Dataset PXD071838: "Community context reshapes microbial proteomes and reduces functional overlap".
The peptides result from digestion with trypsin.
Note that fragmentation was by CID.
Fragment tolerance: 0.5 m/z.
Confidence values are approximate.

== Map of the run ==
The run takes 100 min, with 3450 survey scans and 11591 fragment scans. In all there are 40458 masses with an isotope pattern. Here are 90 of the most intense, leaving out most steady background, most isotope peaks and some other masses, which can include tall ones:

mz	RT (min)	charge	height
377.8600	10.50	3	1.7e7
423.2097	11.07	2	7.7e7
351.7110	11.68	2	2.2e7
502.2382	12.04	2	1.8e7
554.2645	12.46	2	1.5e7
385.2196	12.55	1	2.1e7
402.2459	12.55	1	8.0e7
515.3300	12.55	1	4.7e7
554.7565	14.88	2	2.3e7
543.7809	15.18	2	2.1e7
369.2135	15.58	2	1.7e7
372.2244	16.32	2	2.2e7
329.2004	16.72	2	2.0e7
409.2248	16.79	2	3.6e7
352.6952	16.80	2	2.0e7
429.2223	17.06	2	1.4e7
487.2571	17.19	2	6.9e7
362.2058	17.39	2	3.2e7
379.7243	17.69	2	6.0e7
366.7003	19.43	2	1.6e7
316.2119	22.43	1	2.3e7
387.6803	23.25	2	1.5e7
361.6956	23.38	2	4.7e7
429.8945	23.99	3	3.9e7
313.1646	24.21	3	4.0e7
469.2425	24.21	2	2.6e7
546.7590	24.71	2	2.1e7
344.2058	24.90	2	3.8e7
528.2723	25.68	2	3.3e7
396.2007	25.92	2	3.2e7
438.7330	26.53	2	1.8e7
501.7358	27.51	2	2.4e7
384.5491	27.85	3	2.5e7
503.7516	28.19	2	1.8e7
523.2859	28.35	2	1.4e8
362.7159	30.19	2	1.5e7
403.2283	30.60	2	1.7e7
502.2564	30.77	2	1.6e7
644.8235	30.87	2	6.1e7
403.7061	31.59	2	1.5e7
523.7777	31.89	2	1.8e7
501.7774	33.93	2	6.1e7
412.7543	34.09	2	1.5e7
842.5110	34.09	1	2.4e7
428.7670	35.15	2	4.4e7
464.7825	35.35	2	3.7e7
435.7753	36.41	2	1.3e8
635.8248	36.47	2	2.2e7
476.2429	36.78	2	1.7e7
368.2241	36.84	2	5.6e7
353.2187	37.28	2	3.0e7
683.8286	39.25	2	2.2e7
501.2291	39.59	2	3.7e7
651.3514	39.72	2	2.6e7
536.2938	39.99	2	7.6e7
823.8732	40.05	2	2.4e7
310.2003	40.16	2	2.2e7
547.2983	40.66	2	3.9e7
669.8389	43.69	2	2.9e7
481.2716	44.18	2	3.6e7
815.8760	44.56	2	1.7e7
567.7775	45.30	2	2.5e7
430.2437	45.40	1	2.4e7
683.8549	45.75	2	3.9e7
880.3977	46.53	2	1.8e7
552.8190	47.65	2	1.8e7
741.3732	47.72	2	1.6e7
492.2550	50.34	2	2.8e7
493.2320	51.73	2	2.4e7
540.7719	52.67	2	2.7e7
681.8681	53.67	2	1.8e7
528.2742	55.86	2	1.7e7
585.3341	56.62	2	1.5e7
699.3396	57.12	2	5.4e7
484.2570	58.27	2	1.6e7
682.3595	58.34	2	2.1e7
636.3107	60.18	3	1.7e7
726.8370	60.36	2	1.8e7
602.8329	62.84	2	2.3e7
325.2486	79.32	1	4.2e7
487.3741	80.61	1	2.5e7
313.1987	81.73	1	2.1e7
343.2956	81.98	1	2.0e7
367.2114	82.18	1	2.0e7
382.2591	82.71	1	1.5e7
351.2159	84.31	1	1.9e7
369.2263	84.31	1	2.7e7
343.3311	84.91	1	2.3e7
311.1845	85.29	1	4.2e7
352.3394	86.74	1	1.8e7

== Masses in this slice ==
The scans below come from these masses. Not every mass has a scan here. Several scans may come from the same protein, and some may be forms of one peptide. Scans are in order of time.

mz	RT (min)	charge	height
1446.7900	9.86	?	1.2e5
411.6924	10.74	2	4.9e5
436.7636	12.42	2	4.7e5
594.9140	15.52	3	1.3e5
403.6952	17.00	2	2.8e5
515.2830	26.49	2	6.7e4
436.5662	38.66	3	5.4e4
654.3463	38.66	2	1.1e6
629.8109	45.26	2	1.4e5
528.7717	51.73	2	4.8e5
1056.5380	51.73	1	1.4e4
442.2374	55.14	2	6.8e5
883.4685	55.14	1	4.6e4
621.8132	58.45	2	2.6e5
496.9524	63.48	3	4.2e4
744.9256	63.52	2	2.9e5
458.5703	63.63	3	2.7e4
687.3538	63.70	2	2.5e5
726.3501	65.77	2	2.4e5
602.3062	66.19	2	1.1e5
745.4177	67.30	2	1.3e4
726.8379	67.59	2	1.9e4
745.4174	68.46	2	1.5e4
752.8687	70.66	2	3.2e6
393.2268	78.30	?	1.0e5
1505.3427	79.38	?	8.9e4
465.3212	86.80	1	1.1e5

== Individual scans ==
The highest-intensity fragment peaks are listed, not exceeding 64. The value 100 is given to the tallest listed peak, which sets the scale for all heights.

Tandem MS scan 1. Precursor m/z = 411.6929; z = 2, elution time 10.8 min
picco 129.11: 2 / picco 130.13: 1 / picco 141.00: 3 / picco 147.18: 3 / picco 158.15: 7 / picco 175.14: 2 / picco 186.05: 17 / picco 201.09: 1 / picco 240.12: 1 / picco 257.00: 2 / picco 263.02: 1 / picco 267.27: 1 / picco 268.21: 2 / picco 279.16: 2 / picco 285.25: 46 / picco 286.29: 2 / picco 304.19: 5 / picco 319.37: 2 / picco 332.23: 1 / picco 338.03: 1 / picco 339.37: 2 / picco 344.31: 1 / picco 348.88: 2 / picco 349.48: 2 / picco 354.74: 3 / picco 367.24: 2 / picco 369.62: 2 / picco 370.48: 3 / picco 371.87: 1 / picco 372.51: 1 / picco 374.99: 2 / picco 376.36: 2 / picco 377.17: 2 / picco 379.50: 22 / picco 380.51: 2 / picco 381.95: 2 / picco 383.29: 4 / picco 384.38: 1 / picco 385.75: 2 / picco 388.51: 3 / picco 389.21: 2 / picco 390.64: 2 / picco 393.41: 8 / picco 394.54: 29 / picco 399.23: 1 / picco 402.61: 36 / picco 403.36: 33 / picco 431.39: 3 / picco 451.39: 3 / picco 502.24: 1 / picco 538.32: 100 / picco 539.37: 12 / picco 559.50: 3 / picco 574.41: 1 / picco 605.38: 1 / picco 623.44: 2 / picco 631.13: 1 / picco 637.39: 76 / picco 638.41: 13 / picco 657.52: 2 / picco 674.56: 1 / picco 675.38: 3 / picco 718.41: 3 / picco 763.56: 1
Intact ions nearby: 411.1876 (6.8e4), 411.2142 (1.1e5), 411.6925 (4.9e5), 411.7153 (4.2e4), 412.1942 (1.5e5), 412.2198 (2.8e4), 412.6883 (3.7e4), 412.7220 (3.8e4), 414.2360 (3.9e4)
Peptide candidates:
- NAVSM(+15.99)ER, 99%
From: 1,4-alpha-glucan branching enzyme (SAMN02745229_00033, A0A1M5PM82, Butyrivibrio fibrisolvens)
Annotated peaks:
m/z 538.32: y4
m/z 637.39: y5
m/z 285.25: b3
m/z 402.61: p-H2O 2+
m/z 186.05: b2
m/z 638.41: y5 M+1
m/z 539.37: y4 M+1
m/z 304.19: y2
m/z 451.39: y3
m/z 354.74: y6 2+
m/z 175.14: y1

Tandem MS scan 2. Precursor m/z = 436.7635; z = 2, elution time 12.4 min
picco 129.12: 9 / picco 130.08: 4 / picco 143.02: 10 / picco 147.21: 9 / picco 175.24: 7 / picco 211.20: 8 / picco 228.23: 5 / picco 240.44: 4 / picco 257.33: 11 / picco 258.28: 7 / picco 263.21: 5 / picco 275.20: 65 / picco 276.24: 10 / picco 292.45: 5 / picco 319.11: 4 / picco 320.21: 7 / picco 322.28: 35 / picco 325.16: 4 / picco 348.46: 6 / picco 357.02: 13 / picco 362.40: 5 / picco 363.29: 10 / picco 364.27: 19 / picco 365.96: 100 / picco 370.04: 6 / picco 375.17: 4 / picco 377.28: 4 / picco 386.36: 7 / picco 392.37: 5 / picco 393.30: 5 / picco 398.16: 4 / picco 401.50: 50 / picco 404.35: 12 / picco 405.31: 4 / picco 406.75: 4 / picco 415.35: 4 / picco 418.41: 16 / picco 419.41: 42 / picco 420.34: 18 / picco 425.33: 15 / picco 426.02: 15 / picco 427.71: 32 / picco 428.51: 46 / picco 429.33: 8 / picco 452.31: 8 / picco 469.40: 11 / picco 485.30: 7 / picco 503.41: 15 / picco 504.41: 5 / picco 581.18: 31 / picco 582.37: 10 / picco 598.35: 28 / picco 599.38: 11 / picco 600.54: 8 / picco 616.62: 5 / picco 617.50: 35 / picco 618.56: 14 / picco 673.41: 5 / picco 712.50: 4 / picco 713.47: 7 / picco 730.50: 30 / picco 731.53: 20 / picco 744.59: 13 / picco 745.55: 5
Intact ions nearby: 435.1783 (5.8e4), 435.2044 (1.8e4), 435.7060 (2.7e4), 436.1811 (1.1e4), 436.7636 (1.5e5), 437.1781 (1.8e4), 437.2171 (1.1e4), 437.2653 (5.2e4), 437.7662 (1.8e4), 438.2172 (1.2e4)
Peptide candidates:
- QKLVEQK, 98%
From: Alanine--tRNA ligase (alaS_2, C7GF26, Roseburia intestinalis)
Annotated peaks:
m/z 275.20: y2
m/z 427.71: p-H2O 2+
m/z 503.41: y4
m/z 744.59: y6
m/z 404.35: y3
m/z 469.40: b4
m/z 257.33: b2
m/z 129.12: y1-H2O
m/z 147.21: y1
m/z 452.31: b4-NH3
m/z 485.30: y4-H2O
m/z 386.36: y3-H2O
m/z 745.55: y6 M+1
m/z 504.41: y4 M+1
m/z 616.62: y5
m/z 405.31: y3 M+1

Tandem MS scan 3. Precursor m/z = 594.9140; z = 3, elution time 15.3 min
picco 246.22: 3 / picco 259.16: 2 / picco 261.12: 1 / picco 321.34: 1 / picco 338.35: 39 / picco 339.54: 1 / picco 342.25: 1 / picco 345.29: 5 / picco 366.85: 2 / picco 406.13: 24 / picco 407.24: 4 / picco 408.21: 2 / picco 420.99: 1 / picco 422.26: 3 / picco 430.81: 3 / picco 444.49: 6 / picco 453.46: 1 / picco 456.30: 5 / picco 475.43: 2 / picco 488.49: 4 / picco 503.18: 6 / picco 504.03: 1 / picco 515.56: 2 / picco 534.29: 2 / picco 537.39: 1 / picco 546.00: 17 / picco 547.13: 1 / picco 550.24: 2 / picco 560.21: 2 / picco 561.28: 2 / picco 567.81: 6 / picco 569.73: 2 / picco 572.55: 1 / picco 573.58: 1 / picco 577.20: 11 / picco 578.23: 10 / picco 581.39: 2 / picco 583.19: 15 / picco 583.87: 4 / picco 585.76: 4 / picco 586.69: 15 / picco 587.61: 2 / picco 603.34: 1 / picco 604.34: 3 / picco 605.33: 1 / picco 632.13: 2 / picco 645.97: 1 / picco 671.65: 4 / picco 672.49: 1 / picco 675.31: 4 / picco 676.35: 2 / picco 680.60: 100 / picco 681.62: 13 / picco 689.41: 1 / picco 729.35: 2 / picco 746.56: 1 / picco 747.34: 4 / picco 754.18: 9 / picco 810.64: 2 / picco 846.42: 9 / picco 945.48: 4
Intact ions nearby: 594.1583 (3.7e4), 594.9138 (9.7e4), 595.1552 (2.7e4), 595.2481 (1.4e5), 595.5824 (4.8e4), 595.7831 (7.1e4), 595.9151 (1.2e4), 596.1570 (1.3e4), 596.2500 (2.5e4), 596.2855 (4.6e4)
Peptide candidates:
- EM(+15.99)M(+15.99)PGDDDQKESNVR, 99%
From: 1,4-alpha-glucan branching enzyme (SAMN02745229_00033, A0A1M5PM82, Butyrivibrio fibrisolvens)
Annotated peaks:
m/z 680.60: y12 2+
m/z 338.35: b6-H2O 2+
m/z 406.13: b3-H2O
m/z 546.00: y9 2+
m/z 754.18: y13 2+
m/z 675.31: b6-H2O
m/z 407.24: b3-H2O M+1
m/z 488.49: y8 2+
m/z 604.34: y5
m/z 430.81: y7 2+
m/z 581.39: b10-H2O 2+
m/z 550.24: a5
m/z 676.35: b6-H2O M+1
m/z 605.33: y5 M+1

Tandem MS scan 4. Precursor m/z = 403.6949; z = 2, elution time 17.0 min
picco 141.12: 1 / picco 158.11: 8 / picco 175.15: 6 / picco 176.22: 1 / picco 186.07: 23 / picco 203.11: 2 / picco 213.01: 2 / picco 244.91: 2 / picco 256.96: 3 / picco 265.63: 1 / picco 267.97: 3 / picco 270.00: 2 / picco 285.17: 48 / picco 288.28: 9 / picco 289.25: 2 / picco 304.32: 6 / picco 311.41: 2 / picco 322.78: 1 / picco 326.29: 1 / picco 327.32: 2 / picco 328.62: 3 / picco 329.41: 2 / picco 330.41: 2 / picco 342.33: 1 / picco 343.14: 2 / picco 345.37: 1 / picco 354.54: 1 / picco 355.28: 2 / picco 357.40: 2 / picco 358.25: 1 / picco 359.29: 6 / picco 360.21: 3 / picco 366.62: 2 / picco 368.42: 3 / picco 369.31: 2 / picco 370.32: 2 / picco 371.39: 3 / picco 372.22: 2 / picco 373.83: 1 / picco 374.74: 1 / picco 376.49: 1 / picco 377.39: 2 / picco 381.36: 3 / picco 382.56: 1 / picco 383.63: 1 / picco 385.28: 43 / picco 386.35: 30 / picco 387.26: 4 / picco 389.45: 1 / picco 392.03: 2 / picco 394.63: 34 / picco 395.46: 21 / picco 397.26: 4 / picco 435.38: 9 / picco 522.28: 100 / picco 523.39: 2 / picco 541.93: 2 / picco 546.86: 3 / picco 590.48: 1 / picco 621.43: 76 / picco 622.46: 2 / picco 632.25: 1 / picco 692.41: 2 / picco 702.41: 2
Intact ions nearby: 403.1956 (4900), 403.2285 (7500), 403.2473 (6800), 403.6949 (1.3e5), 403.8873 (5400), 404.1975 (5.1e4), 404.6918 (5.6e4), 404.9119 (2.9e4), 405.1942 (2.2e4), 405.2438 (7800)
Relative to scan 1, this peptide measures about 16.00 Da lighter. The peaks in common include that scan's b2, b3, y1 and y2. Shifted by that mass: scan 1's y3 to 435.38, y4 to 522.28, y5 to 621.43.
Peptide candidates:
- NAVSMER, 99%
From: 1,4-alpha-glucan branching enzyme (SAMN02745229_00033, A0A1M5PM82, Butyrivibrio fibrisolvens)
Annotated peaks:
m/z 522.28: y4
m/z 621.43: y5
m/z 285.17: b3
m/z 394.63: p-H2O 2+
m/z 186.07: b2
m/z 435.38: y3
m/z 304.32: y2
m/z 175.15: y1
m/z 622.46: y5 M+1
m/z 311.41: y5 2+
m/z 523.39: y4 M+1

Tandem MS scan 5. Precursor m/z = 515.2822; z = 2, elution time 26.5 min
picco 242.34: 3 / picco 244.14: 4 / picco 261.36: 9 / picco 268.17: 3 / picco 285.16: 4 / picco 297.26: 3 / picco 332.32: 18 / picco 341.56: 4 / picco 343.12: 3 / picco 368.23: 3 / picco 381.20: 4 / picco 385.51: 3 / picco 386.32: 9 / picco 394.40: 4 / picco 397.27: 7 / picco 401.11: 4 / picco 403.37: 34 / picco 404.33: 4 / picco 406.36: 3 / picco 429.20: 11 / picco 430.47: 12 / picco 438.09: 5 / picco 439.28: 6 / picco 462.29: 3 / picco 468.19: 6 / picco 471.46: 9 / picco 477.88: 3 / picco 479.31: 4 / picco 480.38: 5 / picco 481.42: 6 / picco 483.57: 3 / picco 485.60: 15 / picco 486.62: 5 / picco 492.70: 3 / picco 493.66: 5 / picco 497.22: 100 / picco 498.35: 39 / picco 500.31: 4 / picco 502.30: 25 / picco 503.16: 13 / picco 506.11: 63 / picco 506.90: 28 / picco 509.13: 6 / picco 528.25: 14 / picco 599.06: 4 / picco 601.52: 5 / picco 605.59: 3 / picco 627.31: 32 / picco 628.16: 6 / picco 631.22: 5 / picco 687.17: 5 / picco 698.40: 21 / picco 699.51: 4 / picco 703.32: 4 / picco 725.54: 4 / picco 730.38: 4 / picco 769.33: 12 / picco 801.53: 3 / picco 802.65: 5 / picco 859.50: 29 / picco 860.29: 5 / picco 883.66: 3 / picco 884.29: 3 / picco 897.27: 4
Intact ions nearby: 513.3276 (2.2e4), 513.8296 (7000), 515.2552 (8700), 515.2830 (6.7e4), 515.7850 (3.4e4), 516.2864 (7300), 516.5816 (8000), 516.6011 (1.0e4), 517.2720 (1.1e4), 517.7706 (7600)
Peptide candidates:
- AVEEVVAANK, 99%
From: branched-chain-amino-acid transaminase (SAMN02745229_02209, A0A1M5ZF97, Butyrivibrio fibrisolvens)
Annotated peaks:
m/z 506.11: p-H2O 2+
m/z 403.37: y4
m/z 627.31: b6
m/z 859.50: y8
m/z 502.30: y5
m/z 698.40: b7
m/z 332.32: y3
m/z 528.25: b5
m/z 769.33: b8
m/z 430.47: y8 2+
m/z 429.20: b4
m/z 386.32: y4-NH3
m/z 261.36: y2
m/z 628.16: b6 M+1
m/z 404.33: y4 M+1
m/z 730.38: y7
m/z 244.14: y2-NH3
m/z 500.31: a5
m/z 699.51: b7 M+1

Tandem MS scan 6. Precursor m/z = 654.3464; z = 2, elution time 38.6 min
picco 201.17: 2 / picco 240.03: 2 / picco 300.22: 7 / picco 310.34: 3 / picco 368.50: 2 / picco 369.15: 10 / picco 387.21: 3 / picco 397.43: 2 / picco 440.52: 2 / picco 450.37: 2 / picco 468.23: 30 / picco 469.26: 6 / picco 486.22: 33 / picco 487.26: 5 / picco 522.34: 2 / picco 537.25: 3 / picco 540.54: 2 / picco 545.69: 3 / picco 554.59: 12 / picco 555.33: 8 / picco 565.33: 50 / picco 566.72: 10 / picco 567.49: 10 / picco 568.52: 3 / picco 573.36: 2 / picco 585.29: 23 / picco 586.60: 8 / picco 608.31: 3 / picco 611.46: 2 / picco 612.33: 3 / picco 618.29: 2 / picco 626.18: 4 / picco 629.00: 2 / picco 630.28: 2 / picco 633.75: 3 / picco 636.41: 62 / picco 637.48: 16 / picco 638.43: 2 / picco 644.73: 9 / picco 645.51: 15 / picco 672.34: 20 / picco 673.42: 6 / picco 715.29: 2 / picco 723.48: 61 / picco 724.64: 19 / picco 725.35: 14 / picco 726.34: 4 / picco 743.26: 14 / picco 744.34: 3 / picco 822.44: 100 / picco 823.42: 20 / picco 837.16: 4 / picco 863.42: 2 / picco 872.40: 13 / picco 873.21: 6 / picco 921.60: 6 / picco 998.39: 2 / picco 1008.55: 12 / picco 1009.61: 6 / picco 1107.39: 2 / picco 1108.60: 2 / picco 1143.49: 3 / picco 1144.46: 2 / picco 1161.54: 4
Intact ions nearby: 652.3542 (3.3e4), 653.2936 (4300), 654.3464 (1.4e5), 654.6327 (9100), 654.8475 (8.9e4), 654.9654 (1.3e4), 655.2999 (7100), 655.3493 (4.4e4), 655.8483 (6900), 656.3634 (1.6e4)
Peptide candidates:
- AEVSVVSAPASYK, 99%
From: 1,4-alpha-glucan branching enzyme (SAMN02745229_00033, A0A1M5PM82, Butyrivibrio fibrisolvens)
Annotated peaks:
m/z 822.44: y8
m/z 636.41: y6
m/z 723.48: y7
m/z 565.33: y5
m/z 486.22: b5
m/z 468.23: y4 or b5-H2O
m/z 585.29: b6
m/z 823.42: y8 M+1
m/z 672.34: b7
m/z 724.64: y7 M+1
m/z 637.48: y6 M+1
m/z 645.51: p-H2O 2+
m/z 743.26: b8
m/z 725.35: b8-H2O
m/z 1008.55: y10
m/z 554.59: y11 2+
m/z 369.15: b4-H2O
m/z 300.22: b3
m/z 921.60: y9
m/z 673.42: b7 M+1
m/z 1009.61: y10 M+1
m/z 487.26: b5 M+1
m/z 1161.54: b12
m/z 726.34: b8-H2O M+1
m/z 1143.49: b12-H2O
m/z 744.34: b8 M+1
m/z 387.21: b4
m/z 998.39: b11
m/z 618.29: y6-H2O
m/z 201.17: b2
m/z 1144.46: b12-H2O M+1

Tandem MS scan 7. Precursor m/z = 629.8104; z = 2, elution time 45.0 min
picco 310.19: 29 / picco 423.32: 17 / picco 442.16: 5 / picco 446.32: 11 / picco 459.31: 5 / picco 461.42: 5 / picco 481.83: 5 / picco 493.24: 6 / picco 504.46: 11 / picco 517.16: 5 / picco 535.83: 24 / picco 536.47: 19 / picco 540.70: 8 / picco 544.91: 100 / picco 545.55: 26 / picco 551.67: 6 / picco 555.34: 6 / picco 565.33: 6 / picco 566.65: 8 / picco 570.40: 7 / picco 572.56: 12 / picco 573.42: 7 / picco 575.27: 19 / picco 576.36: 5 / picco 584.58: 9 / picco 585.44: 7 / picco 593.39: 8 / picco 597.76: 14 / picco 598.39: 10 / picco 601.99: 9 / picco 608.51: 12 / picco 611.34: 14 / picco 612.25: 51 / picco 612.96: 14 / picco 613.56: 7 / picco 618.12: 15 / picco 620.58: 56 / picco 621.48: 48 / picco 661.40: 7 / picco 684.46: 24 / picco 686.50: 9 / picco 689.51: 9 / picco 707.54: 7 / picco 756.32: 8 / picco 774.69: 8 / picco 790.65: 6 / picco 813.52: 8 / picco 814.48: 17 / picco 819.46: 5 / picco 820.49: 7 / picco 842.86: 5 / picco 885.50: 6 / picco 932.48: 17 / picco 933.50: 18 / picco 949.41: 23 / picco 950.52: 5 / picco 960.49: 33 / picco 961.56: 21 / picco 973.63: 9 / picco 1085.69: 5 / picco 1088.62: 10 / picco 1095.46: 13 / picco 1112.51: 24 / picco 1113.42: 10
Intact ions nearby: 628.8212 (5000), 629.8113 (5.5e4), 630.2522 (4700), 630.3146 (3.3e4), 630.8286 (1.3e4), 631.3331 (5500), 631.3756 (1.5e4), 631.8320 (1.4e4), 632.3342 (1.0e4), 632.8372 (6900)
Peptide candidates:
- GLQM(+15.99)ENFIYK, 99%
From: 1,4-alpha-glucan branching enzyme (SAMN02745229_00033, A0A1M5PM82, Butyrivibrio fibrisolvens)
Annotated peaks:
m/z 544.91: y8 2+
m/z 620.58: p-H2O 2+
m/z 960.49: y7
m/z 310.19: y2
m/z 684.46: y5
m/z 1112.51: b9
m/z 949.41: b8
m/z 961.56: y7 M+1
m/z 575.27: b5
m/z 423.32: y3
m/z 932.48: b8-NH3
m/z 1095.46: b9-NH3
m/z 446.32: b4
m/z 1088.62: y8
m/z 1113.42: b9 M+1
m/z 813.52: y6
m/z 661.40: a6
m/z 570.40: y4
m/z 950.52: b8 M+1
m/z 819.46: b7-NH3
m/z 576.36: b5 M+1

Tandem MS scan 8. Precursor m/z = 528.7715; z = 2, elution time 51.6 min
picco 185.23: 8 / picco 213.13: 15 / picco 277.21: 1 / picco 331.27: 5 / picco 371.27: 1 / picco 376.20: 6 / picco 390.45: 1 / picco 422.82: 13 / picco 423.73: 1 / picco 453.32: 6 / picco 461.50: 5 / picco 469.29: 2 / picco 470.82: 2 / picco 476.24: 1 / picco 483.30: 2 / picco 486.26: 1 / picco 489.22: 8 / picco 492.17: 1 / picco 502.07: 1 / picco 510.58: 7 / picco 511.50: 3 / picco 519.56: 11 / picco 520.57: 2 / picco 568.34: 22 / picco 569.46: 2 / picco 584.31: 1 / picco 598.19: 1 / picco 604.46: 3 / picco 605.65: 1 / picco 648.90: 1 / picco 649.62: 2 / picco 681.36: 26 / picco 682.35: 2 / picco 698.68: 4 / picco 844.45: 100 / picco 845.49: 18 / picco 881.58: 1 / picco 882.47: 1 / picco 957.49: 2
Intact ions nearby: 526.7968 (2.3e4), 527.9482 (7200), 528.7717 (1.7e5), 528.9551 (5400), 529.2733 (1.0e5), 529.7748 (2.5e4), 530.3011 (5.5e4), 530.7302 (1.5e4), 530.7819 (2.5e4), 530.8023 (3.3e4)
Peptide candidates:
- VLYLDYDR, 99%
From: 1,4-alpha-glucan branching enzyme (SAMN02745229_00033, A0A1M5PM82, Butyrivibrio fibrisolvens)
Annotated peaks:
m/z 844.45: y6
m/z 681.36: y5
m/z 568.34: y4
m/z 845.49: y6 M+1
m/z 213.13: b2
m/z 422.82: y6 2+
m/z 519.56: p-H2O 2+
m/z 185.23: a2
m/z 489.22: b4
m/z 453.32: y3
m/z 376.20: b3
m/z 604.46: b5
m/z 957.49: y7
m/z 682.35: y5 M+1
m/z 569.46: y4 M+1

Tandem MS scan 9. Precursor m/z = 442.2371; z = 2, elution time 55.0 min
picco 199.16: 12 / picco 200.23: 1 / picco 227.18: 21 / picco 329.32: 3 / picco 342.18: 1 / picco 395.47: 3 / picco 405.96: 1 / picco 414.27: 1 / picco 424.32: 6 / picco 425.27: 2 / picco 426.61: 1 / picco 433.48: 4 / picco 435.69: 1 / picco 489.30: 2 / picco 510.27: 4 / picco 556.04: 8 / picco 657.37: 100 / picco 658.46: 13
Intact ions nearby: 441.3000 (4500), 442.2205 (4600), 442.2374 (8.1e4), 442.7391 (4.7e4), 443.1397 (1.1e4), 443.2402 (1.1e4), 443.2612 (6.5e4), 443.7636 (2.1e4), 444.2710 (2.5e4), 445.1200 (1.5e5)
Peptide candidates:
- LIFDYGR, 98%
From: 1,4-alpha-glucan branching enzyme (SAMN02745229_00033, A0A1M5PM82, Butyrivibrio fibrisolvens)
Annotated peaks:
m/z 657.37: y5
m/z 227.18: b2
m/z 658.46: y5 M+1
m/z 199.16: a2
m/z 510.27: y4
m/z 433.48: p-H2O 2+
m/z 329.32: y5 2+
m/z 489.30: b4

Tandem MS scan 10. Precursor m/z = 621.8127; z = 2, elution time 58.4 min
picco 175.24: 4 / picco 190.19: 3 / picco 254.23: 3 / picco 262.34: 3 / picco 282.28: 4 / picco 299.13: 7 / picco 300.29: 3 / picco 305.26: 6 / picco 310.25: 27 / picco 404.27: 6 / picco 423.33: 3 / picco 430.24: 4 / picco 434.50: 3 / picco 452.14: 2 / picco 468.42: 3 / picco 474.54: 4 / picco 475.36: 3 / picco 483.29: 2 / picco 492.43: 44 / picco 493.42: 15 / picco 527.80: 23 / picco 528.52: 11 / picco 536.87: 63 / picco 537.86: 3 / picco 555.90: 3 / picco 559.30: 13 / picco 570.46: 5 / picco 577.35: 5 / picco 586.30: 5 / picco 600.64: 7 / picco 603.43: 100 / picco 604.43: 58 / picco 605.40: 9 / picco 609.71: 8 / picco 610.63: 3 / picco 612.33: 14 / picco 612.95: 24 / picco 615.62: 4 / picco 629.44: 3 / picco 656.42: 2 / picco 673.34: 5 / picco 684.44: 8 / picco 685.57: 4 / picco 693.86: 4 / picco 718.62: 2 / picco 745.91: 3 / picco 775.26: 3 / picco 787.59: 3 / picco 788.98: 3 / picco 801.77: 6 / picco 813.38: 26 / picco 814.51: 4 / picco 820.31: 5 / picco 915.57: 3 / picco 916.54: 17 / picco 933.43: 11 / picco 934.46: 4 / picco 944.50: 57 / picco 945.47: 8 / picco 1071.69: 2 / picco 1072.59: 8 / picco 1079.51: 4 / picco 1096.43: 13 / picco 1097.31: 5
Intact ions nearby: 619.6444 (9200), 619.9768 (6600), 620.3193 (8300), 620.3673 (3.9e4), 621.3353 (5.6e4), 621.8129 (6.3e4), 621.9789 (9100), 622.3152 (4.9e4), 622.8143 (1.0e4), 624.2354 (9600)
Against scan 7, this peptide measures about 16.00 Da lighter. Recurring here: that scan's y2, y3, y4, y5 and y6. Shifted by that mass: scan 7's b4 to 430.24, b5 to 559.30, b8 to 933.43, b9 to 1096.43, y7 to 944.50.
Peptide candidates:
- GLQMENFIYK, 99%
From: 1,4-alpha-glucan branching enzyme (SAMN02745229_00033, A0A1M5PM82, Butyrivibrio fibrisolvens)
Annotated peaks:
m/z 536.87: y8 2+
m/z 944.50: y7
m/z 310.25: y2
m/z 813.38: y6
m/z 612.95: p-H2O 2+
m/z 527.80: y8-H2O 2+
m/z 916.54: b8-NH3
m/z 559.30: b5
m/z 1096.43: b9
m/z 933.43: b8
m/z 1072.59: y8
m/z 684.44: y5
m/z 945.47: y7 M+1
m/z 299.13: b3
m/z 820.31: b7
m/z 673.34: b6
m/z 1097.31: b9 M+1
m/z 570.46: y4
m/z 430.24: b4
m/z 1079.51: b9-NH3
m/z 934.46: b8 M+1
m/z 814.51: y6 M+1
m/z 685.57: y5 M+1
m/z 282.28: b3-NH3
m/z 915.57: b8-H2O
m/z 423.33: y3

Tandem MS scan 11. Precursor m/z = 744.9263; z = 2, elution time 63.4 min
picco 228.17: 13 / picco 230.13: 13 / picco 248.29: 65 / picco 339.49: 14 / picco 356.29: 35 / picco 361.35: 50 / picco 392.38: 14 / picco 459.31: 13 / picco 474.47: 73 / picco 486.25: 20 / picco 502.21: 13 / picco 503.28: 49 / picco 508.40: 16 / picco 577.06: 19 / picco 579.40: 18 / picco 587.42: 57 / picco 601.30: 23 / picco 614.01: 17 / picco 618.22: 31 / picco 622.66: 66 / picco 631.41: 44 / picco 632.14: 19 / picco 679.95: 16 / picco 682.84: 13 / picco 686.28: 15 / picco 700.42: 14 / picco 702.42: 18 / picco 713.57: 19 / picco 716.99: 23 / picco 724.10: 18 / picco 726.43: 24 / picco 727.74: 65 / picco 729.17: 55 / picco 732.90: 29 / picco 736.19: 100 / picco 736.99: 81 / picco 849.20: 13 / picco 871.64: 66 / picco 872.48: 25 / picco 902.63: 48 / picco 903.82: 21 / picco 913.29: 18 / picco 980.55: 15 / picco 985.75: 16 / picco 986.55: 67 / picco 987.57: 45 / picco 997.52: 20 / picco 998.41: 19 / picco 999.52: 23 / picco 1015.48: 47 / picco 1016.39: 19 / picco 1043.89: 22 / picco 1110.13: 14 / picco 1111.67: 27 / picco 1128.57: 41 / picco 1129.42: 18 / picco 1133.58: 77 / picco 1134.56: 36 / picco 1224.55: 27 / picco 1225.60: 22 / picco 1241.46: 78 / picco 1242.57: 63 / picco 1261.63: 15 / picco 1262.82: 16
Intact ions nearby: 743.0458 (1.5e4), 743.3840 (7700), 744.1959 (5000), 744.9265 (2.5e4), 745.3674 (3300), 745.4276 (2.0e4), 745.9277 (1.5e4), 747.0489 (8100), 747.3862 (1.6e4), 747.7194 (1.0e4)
Peptide candidates:
- INQFDQGVLLITK, 99%
From: 1,4-alpha-glucan branching enzyme (SAMN02745229_00033, A0A1M5PM82, Butyrivibrio fibrisolvens)
Annotated peaks:
m/z 736.19: p-H2O 2+
m/z 1133.58: y10
m/z 474.47: y4
m/z 986.55: y9
m/z 871.64: y8
m/z 248.29: y2
m/z 587.42: y5
m/z 361.35: y3
m/z 503.28: b4
m/z 902.63: b8
m/z 1015.48: b9
m/z 987.57: y9 M+1
m/z 631.41: y11 2+
m/z 1128.57: b10
m/z 1134.56: y10 M+1
m/z 356.29: b3
m/z 618.22: b5
m/z 1111.67: b10-NH3
m/z 1224.55: b11-NH3
m/z 872.48: y8 M+1
m/z 726.43: y7-NH3
m/z 601.30: b5-NH3
m/z 1225.60: b11-NH3 M+1
m/z 903.82: b8 M+1
m/z 486.25: b4-NH3
m/z 997.52: b9-H2O
m/z 1016.39: b9 M+1
m/z 1129.42: b10 M+1
m/z 686.28: y6
m/z 1261.63: y11
m/z 230.13: y2-H2O
m/z 228.17: b2

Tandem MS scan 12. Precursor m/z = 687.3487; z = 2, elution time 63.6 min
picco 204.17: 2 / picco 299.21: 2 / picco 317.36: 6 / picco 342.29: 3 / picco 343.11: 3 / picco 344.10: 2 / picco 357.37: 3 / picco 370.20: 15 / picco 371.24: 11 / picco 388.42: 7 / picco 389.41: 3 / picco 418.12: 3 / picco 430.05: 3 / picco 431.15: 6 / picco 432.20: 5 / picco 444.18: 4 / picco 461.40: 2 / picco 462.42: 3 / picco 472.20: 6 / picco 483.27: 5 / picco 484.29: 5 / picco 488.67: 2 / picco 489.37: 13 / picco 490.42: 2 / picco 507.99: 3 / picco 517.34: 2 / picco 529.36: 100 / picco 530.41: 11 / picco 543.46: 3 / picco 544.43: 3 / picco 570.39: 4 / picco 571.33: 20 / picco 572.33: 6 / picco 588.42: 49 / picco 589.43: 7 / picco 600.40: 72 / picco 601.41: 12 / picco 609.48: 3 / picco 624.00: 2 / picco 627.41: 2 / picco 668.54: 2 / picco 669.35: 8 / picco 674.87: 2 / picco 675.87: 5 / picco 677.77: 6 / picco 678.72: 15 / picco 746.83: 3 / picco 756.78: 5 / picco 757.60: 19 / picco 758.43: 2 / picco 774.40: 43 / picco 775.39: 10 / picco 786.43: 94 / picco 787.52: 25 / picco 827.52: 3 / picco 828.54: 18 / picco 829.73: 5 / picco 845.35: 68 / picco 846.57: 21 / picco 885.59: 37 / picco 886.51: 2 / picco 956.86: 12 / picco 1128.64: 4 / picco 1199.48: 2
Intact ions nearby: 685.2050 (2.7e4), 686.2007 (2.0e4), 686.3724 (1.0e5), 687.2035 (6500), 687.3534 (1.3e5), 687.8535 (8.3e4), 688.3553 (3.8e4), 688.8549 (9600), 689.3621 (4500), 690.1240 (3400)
Peptide candidates:
- GVNFAVWAPDAAR, 99%
From: 1,4-alpha-glucan branching enzyme (SAMN02745229_00033, A0A1M5PM82, Butyrivibrio fibrisolvens)
Annotated peaks:
m/z 529.36: y5
m/z 786.43: y7
m/z 600.40: y6
m/z 845.35: b8
m/z 588.42: b6
m/z 774.40: b7
m/z 885.59: y8
m/z 787.52: y7 M+1
m/z 571.33: b6-NH3
m/z 757.60: b7-NH3
m/z 828.54: b8-NH3
m/z 678.72: p-H2O 2+
m/z 489.37: b5
m/z 601.41: y6 M+1
m/z 530.41: y5 M+1
m/z 775.39: b7 M+1
m/z 589.43: b6 M+1
m/z 472.20: b5-NH3
m/z 572.33: b6-NH3 M+1
m/z 317.36: y3
m/z 829.73: b8-NH3 M+1
m/z 570.39: b6-H2O
m/z 1128.64: b11
m/z 827.52: b8-H2O
m/z 609.48: y11 2+
m/z 758.43: b7-NH3 M+1
m/z 490.42: b5 M+1
m/z 886.51: y8 M+1
m/z 461.40: a5
m/z 299.21: y3-H2O

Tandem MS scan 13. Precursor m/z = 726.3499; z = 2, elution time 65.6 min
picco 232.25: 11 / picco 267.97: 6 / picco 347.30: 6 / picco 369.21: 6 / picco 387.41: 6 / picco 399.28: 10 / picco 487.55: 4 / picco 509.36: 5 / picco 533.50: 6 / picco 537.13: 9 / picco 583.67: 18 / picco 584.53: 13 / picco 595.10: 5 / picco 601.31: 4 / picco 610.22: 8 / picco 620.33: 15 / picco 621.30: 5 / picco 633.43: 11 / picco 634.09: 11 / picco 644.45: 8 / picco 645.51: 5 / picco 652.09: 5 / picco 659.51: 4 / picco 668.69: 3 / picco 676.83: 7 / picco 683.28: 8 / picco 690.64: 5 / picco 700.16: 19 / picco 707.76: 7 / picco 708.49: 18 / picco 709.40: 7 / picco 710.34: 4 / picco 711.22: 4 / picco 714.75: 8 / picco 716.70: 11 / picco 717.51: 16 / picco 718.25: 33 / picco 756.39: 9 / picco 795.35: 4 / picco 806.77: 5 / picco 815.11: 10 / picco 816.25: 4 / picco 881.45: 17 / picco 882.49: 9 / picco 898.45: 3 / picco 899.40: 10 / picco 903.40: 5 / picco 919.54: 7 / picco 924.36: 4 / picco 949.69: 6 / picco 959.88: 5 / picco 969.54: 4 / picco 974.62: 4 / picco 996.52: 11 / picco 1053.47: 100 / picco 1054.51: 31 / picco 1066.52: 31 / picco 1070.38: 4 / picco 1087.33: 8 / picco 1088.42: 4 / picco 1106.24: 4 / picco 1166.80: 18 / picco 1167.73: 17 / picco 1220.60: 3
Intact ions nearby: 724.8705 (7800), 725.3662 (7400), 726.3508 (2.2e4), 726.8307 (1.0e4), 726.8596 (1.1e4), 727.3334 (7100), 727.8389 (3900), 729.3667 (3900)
Peptide candidates:
- VSVIGDFNSWDGR, 99%
From: 1,4-alpha-glucan branching enzyme (SAMN02745229_00033, A0A1M5PM82, Butyrivibrio fibrisolvens)
Annotated peaks:
m/z 1053.47: y9
m/z 1054.51: y9 M+1
m/z 583.67: y10 2+
m/z 881.45: y7
m/z 717.51: p-H2O 2+
m/z 620.33: y5
m/z 232.25: y2
m/z 996.52: y8
m/z 633.43: y11 2+
m/z 399.28: b4
m/z 882.49: y7 M+1
m/z 919.54: b9
m/z 676.83: y12 2+
m/z 347.30: y3
m/z 621.30: y5 M+1
m/z 1220.60: b11

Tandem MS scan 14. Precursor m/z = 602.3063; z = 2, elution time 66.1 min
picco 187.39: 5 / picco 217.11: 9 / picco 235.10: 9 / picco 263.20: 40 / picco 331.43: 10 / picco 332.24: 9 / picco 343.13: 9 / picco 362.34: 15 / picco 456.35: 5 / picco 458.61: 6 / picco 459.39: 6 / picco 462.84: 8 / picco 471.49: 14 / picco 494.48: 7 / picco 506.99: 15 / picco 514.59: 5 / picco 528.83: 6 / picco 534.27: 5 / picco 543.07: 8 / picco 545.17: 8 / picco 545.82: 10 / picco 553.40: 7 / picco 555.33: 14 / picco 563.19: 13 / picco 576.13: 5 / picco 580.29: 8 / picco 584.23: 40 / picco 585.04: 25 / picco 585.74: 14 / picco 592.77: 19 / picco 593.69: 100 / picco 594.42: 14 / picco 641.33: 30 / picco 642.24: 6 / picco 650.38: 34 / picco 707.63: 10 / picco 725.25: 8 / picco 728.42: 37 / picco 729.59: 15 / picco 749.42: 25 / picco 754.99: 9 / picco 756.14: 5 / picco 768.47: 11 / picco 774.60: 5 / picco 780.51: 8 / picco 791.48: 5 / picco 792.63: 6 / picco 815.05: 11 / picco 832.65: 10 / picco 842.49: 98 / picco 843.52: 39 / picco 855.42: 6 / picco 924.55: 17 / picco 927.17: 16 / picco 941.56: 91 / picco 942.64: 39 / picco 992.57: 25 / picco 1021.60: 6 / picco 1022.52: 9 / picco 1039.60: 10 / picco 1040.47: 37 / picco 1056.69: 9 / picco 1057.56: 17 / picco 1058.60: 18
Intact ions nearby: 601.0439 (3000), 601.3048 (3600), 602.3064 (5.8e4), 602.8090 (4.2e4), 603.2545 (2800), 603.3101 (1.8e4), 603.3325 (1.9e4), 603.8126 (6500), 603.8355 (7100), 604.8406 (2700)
Peptide candidates:
- FDVNSFYAIK, 99%
From: 1,4-alpha-glucan branching enzyme (SAMN02745229_00033, A0A1M5PM82, Butyrivibrio fibrisolvens)
Annotated peaks:
m/z 593.69: p-H2O 2+
m/z 842.49: y7
m/z 941.56: y8
m/z 263.20: b2
m/z 942.64: y8 M+1
m/z 843.52: y7 M+1
m/z 1040.47: b9-NH3
m/z 728.42: y6
m/z 641.33: y5
m/z 924.55: y8-NH3
m/z 1057.56: b9
m/z 362.34: b3
m/z 729.59: y6 M+1
m/z 471.49: y8 2+
m/z 563.19: b5
m/z 1039.60: y9-NH3 or b9-H2O
m/z 235.10: a2
m/z 1056.69: y9
m/z 545.17: b5-H2O
m/z 494.48: y4
m/z 528.83: y9 2+
m/z 855.42: b7-H2O
m/z 642.24: y5 M+1

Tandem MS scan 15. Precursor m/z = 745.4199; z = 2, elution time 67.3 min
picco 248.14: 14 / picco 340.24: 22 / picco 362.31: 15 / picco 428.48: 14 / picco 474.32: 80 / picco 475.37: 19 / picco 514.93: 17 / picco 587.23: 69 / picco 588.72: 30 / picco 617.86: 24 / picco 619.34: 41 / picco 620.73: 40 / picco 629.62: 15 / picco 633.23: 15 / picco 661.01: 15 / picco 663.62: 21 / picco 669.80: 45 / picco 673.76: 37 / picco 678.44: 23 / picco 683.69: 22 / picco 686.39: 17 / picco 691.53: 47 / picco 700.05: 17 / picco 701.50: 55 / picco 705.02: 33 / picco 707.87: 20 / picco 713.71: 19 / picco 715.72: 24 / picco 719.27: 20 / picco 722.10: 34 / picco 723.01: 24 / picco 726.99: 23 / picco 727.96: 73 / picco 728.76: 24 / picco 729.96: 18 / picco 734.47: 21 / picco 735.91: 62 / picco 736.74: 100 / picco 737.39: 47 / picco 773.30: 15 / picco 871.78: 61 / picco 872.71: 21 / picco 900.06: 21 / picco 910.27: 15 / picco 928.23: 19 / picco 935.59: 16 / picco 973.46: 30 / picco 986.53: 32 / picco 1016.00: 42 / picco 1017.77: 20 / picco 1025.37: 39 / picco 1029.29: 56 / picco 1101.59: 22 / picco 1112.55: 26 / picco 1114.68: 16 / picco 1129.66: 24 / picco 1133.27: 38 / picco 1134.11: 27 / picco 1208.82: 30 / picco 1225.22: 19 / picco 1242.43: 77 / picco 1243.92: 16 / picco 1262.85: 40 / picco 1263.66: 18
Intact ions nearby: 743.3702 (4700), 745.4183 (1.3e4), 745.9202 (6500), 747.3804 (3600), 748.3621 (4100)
Against scan 11, the neutral mass is about 0.99 Da heavier. The peaks in common include that scan's y2, y4, y5, y6, y8 and y9.
Peptide candidates:
- INQ(+0.98)FDQGVLLITK, 80%
- IN(+0.98)QFDQGVLLITK, 20%
From: 1,4-alpha-glucan branching enzyme (SAMN02745229_00033, A0A1M5PM82, Butyrivibrio fibrisolvens)
Annotated peaks (best match):
m/z 736.74: p-H2O 2+
m/z 474.32: y4
m/z 587.23: y5
m/z 871.78: y8
m/z 619.34: b5
m/z 1262.85: y11
m/z 986.53: y9
m/z 1112.55: b10-NH3
m/z 1129.66: b10
m/z 340.24: b3-NH3
m/z 872.71: y8 M+1
m/z 475.37: y4 M+1
m/z 1263.66: y11 M+1
m/z 686.39: y6
m/z 248.14: y2

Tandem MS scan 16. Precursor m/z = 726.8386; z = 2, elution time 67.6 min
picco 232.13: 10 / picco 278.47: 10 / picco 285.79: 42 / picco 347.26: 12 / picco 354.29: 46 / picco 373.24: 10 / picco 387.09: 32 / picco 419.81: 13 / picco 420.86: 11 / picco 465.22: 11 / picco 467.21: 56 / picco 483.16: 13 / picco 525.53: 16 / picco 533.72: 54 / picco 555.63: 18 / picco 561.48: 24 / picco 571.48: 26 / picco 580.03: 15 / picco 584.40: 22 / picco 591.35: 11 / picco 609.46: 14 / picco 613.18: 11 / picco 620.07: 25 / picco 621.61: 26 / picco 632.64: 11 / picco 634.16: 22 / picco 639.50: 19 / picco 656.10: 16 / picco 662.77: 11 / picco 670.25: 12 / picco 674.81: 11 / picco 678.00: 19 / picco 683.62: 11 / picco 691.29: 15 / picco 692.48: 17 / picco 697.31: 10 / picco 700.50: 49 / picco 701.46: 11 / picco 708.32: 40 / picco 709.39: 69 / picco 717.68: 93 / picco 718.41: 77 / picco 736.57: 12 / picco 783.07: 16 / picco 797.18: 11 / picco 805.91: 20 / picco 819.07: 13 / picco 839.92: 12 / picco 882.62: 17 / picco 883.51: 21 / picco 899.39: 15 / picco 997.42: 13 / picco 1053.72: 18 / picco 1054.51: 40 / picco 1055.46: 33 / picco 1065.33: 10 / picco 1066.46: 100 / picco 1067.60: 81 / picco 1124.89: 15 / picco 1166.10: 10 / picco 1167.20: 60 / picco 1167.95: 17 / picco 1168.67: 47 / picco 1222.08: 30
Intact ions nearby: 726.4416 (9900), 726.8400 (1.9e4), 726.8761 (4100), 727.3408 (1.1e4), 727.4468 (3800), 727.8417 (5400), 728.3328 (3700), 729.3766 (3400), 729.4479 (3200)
Relative to scan 13, the neutral mass is about 0.98 Da heavier. Shared peaks include that scan's y2, y3 and y5.
Peptide candidates:
- VSVIGDFN(+0.98)SWDGR, 95%
From: 1,4-alpha-glucan branching enzyme (SAMN02745229_00033, A0A1M5PM82, Butyrivibrio fibrisolvens)
Annotated peaks:
m/z 717.68: p-H2O 2+
m/z 1167.20: y10
m/z 1054.51: y9
m/z 1055.46: y9 M+1
m/z 571.48: b6
m/z 620.07: y5
m/z 584.40: y10 2+
m/z 634.16: y11 2+
m/z 882.62: y7
m/z 997.42: y8
m/z 347.26: y3
m/z 232.13: y2

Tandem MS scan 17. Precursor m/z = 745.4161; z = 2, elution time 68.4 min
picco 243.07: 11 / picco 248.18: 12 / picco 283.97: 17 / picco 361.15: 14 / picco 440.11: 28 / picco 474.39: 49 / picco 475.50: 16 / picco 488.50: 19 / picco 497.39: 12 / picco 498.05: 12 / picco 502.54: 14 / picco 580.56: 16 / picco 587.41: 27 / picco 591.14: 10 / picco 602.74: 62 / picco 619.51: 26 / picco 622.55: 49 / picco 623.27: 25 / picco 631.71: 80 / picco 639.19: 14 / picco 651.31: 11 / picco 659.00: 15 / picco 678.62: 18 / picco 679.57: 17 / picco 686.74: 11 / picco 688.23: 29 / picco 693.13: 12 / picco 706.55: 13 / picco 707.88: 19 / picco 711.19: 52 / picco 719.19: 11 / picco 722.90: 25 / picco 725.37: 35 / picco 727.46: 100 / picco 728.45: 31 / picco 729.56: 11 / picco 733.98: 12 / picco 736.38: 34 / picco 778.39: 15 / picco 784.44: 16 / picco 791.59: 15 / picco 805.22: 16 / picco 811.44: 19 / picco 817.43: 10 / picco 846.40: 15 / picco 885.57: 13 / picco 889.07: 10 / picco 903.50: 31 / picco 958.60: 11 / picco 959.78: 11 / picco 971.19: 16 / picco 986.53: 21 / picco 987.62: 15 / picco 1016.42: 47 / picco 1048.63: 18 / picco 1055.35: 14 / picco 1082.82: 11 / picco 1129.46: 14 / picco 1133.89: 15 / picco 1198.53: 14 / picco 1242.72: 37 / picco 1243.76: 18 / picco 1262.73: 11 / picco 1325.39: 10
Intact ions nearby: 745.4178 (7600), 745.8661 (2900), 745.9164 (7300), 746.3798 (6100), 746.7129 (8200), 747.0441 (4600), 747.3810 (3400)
Against scan 11, the neutral mass is about 0.98 Da heavier. Shared peaks include scan 11's y2, y3, y4, y5, y9 and y11 2+.
Peptide candidates:
- INQ(+0.98)FDQGVLLITK, 75%
- IN(+0.98)QFDQGVLLITK, 20%
From: 1,4-alpha-glucan branching enzyme (SAMN02745229_00033, A0A1M5PM82, Butyrivibrio fibrisolvens)
Annotated peaks (best match):
m/z 631.71: y11 2+
m/z 474.39: y4
m/z 1016.42: b9
m/z 1242.72: b11
m/z 736.38: p-H2O 2+
m/z 903.50: b8
m/z 587.41: y5
m/z 986.53: y9
m/z 1243.76: b11 M+1
m/z 475.50: y4 M+1
m/z 987.62: y9 M+1
m/z 361.15: y3
m/z 248.18: y2
m/z 1262.73: y11

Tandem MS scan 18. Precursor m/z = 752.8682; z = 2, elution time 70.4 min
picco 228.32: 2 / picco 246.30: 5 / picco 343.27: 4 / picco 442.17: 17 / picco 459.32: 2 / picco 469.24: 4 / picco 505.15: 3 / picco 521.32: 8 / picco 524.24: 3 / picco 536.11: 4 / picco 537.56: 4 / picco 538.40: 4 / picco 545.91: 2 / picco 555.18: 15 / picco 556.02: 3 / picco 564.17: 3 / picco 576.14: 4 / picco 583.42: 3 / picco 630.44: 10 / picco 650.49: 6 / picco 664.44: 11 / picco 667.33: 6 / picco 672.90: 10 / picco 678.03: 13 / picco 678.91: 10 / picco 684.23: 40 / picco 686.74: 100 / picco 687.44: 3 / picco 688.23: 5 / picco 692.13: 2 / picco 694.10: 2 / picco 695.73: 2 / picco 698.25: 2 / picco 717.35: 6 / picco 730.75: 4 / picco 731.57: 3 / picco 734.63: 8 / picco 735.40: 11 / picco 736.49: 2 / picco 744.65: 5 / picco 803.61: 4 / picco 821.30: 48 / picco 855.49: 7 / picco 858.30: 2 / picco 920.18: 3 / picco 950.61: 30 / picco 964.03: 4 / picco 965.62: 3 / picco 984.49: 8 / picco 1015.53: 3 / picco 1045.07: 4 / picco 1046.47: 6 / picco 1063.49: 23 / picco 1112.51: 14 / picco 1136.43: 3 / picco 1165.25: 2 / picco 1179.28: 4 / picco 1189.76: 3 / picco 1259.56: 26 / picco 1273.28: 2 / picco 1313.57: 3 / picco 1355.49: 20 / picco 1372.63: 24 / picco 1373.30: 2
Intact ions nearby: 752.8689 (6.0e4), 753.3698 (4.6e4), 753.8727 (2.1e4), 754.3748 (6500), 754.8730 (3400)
Peptide candidates: none found

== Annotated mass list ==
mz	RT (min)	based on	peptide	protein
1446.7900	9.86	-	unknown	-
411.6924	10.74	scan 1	NAVSM(+15.99)ER	1,4-alpha-glucan branching enzyme (A0A1M5PM82)
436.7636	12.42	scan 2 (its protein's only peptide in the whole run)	QKLVEQK	Alanine--tRNA ligase (C7GF26) (rests on one peptide)
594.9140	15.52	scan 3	EM(+15.99)M(+15.99)PGDDDQKESNVR	1,4-alpha-glucan branching enzyme (A0A1M5PM82)
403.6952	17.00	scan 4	NAVSMER	1,4-alpha-glucan branching enzyme (A0A1M5PM82)
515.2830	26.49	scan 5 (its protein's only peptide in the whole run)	AVEEVVAANK	branched-chain-amino-acid transaminase (A0A1M5ZF97) (rests on one peptide)
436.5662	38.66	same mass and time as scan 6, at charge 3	AEVSVVSAPASYK	1,4-alpha-glucan branching enzyme (A0A1M5PM82)
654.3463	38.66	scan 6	AEVSVVSAPASYK	1,4-alpha-glucan branching enzyme (A0A1M5PM82)
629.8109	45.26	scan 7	GLQM(+15.99)ENFIYK	1,4-alpha-glucan branching enzyme (A0A1M5PM82)
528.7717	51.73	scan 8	VLYLDYDR	1,4-alpha-glucan branching enzyme (A0A1M5PM82)
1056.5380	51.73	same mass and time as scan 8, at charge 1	VLYLDYDR	1,4-alpha-glucan branching enzyme (A0A1M5PM82)
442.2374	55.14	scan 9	LIFDYGR	1,4-alpha-glucan branching enzyme (A0A1M5PM82)
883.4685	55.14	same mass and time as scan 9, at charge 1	LIFDYGR	1,4-alpha-glucan branching enzyme (A0A1M5PM82)
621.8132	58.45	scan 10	GLQMENFIYK	1,4-alpha-glucan branching enzyme (A0A1M5PM82)
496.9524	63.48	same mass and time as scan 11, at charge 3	INQFDQGVLLITK	1,4-alpha-glucan branching enzyme (A0A1M5PM82)
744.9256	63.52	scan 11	INQFDQGVLLITK	1,4-alpha-glucan branching enzyme (A0A1M5PM82)
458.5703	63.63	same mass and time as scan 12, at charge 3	GVNFAVWAPDAAR	1,4-alpha-glucan branching enzyme (A0A1M5PM82)
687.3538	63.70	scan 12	GVNFAVWAPDAAR	1,4-alpha-glucan branching enzyme (A0A1M5PM82)
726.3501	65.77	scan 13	VSVIGDFNSWDGR	1,4-alpha-glucan branching enzyme (A0A1M5PM82)
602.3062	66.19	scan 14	FDVNSFYAIK	1,4-alpha-glucan branching enzyme (A0A1M5PM82)
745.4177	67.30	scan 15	INQ(+0.98)FDQGVLLITK (site uncertain)	1,4-alpha-glucan branching enzyme (A0A1M5PM82)
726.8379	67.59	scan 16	VSVIGDFN(+0.98)SWDGR	1,4-alpha-glucan branching enzyme (A0A1M5PM82)
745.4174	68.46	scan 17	INQ(+0.98)FDQGVLLITK (site uncertain)	1,4-alpha-glucan branching enzyme (A0A1M5PM82)
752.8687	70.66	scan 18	unknown	-
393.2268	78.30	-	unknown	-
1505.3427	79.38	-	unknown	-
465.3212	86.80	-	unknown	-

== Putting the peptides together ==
- Scans 1, 3, 4, 6, 7, 8, 9, 10, 11, 12, 13, 14, 15, 16 and 17: 10 peptides of 1,4-alpha-glucan branching enzyme (SAMN02745229_00033, A0A1M5PM82, Butyrivibrio fibrisolvens). These scans cover residues 139-164, 217-229, 305-314, 378-384, 415-422, 451-463, 541-555 and 575-591 of its 855 residues.